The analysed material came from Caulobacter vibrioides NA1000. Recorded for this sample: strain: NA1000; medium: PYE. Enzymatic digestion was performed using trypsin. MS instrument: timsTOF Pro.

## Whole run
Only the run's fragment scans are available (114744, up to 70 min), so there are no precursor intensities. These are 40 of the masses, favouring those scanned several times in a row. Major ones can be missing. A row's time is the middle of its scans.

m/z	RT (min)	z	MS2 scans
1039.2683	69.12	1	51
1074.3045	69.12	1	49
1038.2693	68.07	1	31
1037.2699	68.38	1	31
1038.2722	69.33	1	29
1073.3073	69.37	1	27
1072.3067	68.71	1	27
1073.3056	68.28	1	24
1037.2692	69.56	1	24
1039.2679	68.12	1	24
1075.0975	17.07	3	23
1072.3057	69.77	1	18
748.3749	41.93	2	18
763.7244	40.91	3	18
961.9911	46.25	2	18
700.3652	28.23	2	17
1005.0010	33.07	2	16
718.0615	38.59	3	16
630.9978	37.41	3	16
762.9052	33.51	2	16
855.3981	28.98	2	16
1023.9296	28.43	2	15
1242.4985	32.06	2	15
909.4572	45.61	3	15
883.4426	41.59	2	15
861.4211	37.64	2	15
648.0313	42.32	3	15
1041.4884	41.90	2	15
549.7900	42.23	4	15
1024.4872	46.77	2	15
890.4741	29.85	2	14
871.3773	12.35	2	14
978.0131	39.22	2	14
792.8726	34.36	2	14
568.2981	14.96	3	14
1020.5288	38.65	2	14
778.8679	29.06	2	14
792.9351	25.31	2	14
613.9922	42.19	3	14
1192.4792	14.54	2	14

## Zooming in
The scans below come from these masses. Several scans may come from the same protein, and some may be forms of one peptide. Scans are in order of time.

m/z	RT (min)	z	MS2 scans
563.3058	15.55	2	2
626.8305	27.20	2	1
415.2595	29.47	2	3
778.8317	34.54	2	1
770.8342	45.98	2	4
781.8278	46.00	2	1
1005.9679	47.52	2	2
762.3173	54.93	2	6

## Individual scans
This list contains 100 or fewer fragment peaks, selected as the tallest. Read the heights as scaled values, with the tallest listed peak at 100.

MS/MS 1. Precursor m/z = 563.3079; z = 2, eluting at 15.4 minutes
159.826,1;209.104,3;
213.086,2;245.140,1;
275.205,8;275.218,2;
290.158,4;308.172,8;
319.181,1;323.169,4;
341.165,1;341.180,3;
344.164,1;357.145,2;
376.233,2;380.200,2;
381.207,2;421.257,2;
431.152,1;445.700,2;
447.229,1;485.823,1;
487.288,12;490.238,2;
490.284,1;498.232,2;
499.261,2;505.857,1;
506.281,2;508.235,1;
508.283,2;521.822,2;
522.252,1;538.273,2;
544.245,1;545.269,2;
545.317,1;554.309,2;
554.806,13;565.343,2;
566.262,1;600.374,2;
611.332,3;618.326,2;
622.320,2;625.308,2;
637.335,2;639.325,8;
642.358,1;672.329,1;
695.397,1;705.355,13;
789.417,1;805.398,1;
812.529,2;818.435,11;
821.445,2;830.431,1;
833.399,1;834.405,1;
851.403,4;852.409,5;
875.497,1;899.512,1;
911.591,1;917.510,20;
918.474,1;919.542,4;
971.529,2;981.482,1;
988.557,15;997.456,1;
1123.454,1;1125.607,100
Best candidate: HAVISMPDKK
Confidence: high
Fragment ions: 209.104 -> b2 | 275.205 -> y2 | 290.158 -> b3-H2O | 308.172 -> b3 | 341.180 -> internal PDK | 421.257 -> b4 | 487.288 -> y4 | 490.284 -> b5-H2O | 508.283 -> b5 | 554.309 -> prec-H2O++ | 611.332 -> a6 | 618.326 -> y5 | 639.325 -> b6 | 705.355 -> y6 | 818.435 -> y7 | 833.399 -> b8-H2O | 834.405 -> b8-H2O isotope | 851.403 -> b8 | 899.512 -> y8-H2O | 917.510 -> y8 | 971.529 -> y9-NH3 | 988.557 -> y9 | 1125.607 -> prec

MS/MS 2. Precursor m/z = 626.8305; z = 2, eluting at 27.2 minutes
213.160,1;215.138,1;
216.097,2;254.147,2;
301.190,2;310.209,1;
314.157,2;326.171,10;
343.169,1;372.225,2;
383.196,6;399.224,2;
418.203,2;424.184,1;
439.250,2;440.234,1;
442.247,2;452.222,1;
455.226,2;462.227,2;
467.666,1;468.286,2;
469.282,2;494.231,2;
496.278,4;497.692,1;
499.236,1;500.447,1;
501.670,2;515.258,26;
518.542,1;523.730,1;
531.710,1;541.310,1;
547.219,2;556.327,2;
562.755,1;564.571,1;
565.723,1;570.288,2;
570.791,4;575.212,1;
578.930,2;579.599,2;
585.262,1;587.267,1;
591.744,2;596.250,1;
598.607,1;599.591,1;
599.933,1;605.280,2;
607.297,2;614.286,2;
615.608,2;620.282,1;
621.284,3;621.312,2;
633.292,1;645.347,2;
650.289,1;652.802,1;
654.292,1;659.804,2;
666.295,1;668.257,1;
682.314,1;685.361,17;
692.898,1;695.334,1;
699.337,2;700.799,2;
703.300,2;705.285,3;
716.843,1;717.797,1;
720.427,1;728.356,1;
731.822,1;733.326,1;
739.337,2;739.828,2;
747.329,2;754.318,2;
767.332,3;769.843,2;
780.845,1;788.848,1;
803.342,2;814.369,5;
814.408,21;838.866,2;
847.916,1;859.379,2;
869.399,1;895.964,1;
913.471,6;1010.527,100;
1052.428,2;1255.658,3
Best candidate: IEPVEGIPEGGR
Confidence: high
Fragment ions: 215.138 -> a2 | 326.171 -> internal EPV | 399.224 -> internal VEGI | 418.203 -> y4 | 439.250 -> b4 | 496.278 -> internal PVEGI | 515.258 -> y5 | 570.288 -> y11++ | 685.361 -> y7 | 814.408 -> y8 | 913.471 -> y9 | 1010.527 -> y10

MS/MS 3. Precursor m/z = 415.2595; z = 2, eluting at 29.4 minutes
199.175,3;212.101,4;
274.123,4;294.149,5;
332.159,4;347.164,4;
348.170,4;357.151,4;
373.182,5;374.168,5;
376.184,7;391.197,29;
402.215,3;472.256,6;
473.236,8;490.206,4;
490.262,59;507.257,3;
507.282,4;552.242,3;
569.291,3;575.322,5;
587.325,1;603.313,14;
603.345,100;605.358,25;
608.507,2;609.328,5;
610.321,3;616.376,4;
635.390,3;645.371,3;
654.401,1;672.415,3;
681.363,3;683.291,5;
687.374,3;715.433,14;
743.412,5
Best candidate: LILVTDR
Confidence: fairly high
Fragment ions: 373.182 -> y3-H2O | 374.168 -> y3-NH3 | 391.197 -> y3 | 472.256 -> y4-H2O | 473.236 -> y4-NH3 | 490.262 -> y4 | 603.345 -> y5

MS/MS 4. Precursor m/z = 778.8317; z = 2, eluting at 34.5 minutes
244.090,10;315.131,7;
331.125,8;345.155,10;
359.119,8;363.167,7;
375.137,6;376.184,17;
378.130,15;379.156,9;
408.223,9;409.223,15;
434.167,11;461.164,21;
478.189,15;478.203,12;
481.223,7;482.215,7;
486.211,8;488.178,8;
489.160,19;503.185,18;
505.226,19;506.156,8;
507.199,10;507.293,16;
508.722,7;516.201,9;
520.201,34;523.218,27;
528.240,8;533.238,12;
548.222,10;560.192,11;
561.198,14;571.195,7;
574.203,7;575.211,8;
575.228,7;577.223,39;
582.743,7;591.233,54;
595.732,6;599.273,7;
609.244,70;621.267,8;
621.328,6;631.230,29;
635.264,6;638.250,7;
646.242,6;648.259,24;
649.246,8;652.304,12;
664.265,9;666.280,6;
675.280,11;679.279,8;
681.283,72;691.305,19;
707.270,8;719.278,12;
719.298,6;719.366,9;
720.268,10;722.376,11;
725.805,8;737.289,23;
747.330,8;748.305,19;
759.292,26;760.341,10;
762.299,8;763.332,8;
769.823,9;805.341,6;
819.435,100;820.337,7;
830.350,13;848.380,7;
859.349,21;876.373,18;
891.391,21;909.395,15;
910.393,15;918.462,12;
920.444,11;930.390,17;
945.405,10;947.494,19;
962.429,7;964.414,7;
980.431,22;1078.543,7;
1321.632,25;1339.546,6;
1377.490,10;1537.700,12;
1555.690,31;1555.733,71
Best candidate: QDDFAAEVASM(+15.99)TGQA
Confidence: high
Fragment ions: 244.090 -> b2 | 331.125 -> a3 | 359.119 -> b3 | 376.184 -> y4 | 378.130 -> internal DDF | 434.167 -> internal M(+15.99)TGQ | 488.178 -> b4-H2O | 489.160 -> b4-NH3 | 523.218 -> y5 | 560.192 -> b5-NH3 | 577.223 -> b5 | 631.230 -> b6-NH3 | 648.259 -> b6 | 664.265 -> y7-NH3 | 681.283 -> y7 | 759.292 -> b7-H2O | 763.332 -> y8-NH3 | 769.823 -> prec-H2O++ | 848.380 -> a8 | 859.349 -> b8-NH3 | 876.373 -> b8 | 891.391 -> y9-H2O | 909.395 -> y9 | 910.393 -> y9 isotope | 930.390 -> b9-NH3 | 962.429 -> y10-H2O | 980.431 -> y10 | 1339.546 -> b13
Further peaks fit a co-eluting peptide: FSQDMQPTNVFGGK, 2+, precursor 778.36. Ions: 363.167 -> b3 | 408.223 -> y4 | 478.189 -> b4 | 507.293 -> y5 | 722.376 -> y7 | 737.289 -> b6 | 819.435 -> y8 | 947.494 -> y9

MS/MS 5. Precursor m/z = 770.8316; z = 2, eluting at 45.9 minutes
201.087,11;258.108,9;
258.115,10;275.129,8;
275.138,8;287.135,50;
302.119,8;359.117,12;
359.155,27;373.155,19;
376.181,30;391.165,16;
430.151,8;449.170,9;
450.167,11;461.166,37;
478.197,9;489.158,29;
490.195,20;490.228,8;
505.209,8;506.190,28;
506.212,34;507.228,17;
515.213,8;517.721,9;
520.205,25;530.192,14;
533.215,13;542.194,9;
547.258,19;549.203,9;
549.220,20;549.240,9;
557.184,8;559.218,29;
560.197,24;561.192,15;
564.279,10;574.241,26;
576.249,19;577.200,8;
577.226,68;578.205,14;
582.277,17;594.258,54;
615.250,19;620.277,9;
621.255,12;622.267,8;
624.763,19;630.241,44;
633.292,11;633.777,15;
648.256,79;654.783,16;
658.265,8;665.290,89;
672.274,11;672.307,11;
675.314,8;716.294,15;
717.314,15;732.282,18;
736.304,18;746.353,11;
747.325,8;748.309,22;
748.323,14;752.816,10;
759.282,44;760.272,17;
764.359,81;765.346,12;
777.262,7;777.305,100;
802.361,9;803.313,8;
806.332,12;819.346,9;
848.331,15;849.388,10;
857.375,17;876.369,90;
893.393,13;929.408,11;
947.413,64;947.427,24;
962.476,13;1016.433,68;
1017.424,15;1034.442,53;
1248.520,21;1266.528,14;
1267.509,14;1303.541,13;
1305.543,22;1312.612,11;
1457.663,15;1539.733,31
Compared with scan 4, the neutral mass is about 16.00 Da lighter. Recurring here: scan 4's b3, b5, b6, b8 and y4. Shifted by that mass: scan 4's y5 to 507.228, y7 to 665.290, y9 to 893.393.
Best candidate: QDDFAAEVASMTGQA
Confidence: high
Fragment ions: 201.087 -> y2-NH3 | 258.108 -> y3-NH3 | 275.138 -> y3 | 287.135 -> internal TGQ | 359.117 -> b3 | 359.155 -> y4-NH3 | 376.181 -> y4 | 391.165 -> internal ASMT | 449.170 -> internal DDFA | 489.158 -> b4-NH3 | 490.195 -> y5-NH3 | 506.190 -> b4 | 507.228 -> y5 | 559.218 -> b5-H2O | 560.197 -> b5-NH3 | 576.249 -> y6-H2O | 577.226 -> b5 | 594.258 -> y6 | 630.241 -> b6-H2O | 648.256 -> b6 | 665.290 -> y7 | 746.353 -> y8-H2O | 747.325 -> y8-NH3 | 759.282 -> b7-H2O | 760.272 -> b7-NH3 | 764.359 -> y8 | 777.305 -> b7 | 876.369 -> b8 | 893.393 -> y9 | 929.408 -> b9-H2O | 947.413 -> b9 | 1016.433 -> b10-H2O | 1017.424 -> b10-NH3 | 1034.442 -> b10 | 1248.520 -> b12-H2O | 1266.528 -> b12 | 1305.543 -> b13-H2O
Further peaks fit a co-eluting peptide: DDFEALLNDSMGGR, 2+, precursor 770.34. Ions: 578.205 -> b5 | 736.304 -> y7 | 849.388 -> y8 | 962.476 -> y9

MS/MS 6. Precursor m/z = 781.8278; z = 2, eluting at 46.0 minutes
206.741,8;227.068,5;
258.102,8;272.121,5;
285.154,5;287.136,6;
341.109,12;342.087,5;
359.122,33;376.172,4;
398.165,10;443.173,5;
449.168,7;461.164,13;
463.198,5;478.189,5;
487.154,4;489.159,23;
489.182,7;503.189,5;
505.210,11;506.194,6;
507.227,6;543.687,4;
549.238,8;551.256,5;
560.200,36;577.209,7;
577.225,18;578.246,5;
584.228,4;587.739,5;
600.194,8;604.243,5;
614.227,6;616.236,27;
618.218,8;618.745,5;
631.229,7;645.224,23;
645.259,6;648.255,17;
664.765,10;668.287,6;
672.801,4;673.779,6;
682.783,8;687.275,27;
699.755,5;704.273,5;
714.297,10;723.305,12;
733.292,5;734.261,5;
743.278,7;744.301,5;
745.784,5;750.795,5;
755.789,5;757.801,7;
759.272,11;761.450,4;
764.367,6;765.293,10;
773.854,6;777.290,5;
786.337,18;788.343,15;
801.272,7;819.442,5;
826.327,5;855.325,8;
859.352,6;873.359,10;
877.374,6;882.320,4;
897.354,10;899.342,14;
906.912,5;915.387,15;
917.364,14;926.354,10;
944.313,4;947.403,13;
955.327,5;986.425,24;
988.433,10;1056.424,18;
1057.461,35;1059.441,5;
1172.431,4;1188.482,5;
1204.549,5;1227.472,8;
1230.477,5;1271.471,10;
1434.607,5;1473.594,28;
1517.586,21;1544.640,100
Best candidate: unassigned

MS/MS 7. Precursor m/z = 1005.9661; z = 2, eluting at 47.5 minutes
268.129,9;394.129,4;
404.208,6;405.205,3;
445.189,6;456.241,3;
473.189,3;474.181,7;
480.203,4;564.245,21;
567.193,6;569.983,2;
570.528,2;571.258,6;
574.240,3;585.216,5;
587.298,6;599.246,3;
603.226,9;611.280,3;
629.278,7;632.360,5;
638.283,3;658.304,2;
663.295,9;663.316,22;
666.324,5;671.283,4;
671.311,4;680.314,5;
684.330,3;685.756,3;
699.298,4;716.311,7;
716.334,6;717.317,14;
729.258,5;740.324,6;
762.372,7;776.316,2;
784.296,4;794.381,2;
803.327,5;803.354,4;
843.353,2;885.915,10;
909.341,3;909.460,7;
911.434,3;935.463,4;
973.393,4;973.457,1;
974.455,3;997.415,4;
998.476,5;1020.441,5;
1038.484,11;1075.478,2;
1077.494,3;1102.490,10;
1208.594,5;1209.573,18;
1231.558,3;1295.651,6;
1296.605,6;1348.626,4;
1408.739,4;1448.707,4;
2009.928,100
Best candidate: AAESDELSGLEFVVC(+57.02)GAEK
Confidence: high
Fragment ions: 404.208 -> y4 | 474.181 -> b5 | 564.245 -> y5 | 585.216 -> b6-H2O | 603.226 -> b6 | 663.316 -> y6 | 716.311 -> b7 | 762.372 -> y7 | 803.354 -> b8 | 909.460 -> y8 | 973.457 -> b10 | 1038.484 -> y9 | 1102.490 -> b11 | 1208.594 -> y11 | 1231.558 -> b12-H2O | 1295.651 -> y12 | 1348.626 -> b13 | 1408.739 -> y13

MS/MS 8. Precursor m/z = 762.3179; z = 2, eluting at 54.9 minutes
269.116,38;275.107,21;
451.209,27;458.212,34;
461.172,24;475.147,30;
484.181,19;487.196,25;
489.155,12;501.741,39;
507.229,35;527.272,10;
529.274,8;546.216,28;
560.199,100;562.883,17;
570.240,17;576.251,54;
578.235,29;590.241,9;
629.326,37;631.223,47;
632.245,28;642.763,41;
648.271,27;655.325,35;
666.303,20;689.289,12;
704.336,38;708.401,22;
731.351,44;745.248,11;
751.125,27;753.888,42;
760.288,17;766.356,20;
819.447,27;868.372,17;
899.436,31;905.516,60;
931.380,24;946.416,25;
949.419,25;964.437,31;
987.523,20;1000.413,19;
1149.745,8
Relative to scan 5, this peptide measures about 17.03 Da lighter. Shared peaks include scan 5's y5. Moved by the same mass: that scan's b4 to 489.155, b5 to 560.199, b6 to 631.223, b7 to 760.288.
Best candidate: (-17.03)-QDDFAAEVASMTGQA
Confidence: fairly high
Fragment ions: 489.155 -> b4 | 507.229 -> y5 | 560.199 -> b5 | 576.251 -> y6-H2O | 631.223 -> b6 | 648.271 -> y7-NH3 | 760.288 -> b7 | 946.416 -> y10-H2O | 964.437 -> y10

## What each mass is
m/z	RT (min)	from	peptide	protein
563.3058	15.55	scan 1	HAVISMPDKK	Acyl-acyl carrier protein synthetase (A0A0H3C7G6)
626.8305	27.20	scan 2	IEPVEGIPEGGR	Acyl-acyl carrier protein synthetase (A0A0H3C7G6)
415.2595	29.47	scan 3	LILVTDR	Acyl-acyl carrier protein synthetase (A0A0H3C7G6)
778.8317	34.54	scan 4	QDDFAAEVASM(+15.99)TGQA	tsf
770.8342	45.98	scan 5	QDDFAAEVASMTGQA	tsf
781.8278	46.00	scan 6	no label	-
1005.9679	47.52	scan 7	AAESDELSGLEFVVC(+57.02)GAEK	Acyl-acyl carrier protein synthetase (A0A0H3C7G6)
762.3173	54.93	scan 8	(-17.03)-QDDFAAEVASMTGQA	tsf

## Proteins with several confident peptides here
- Scans 1, 2, 3 and 7: 4 peptides of Acyl-acyl carrier protein synthetase (CCNA_01807, A0A0H3C7G6). These scans cover residues 281-299, 354-365, 441-450 and 455-461 of its 517 residues.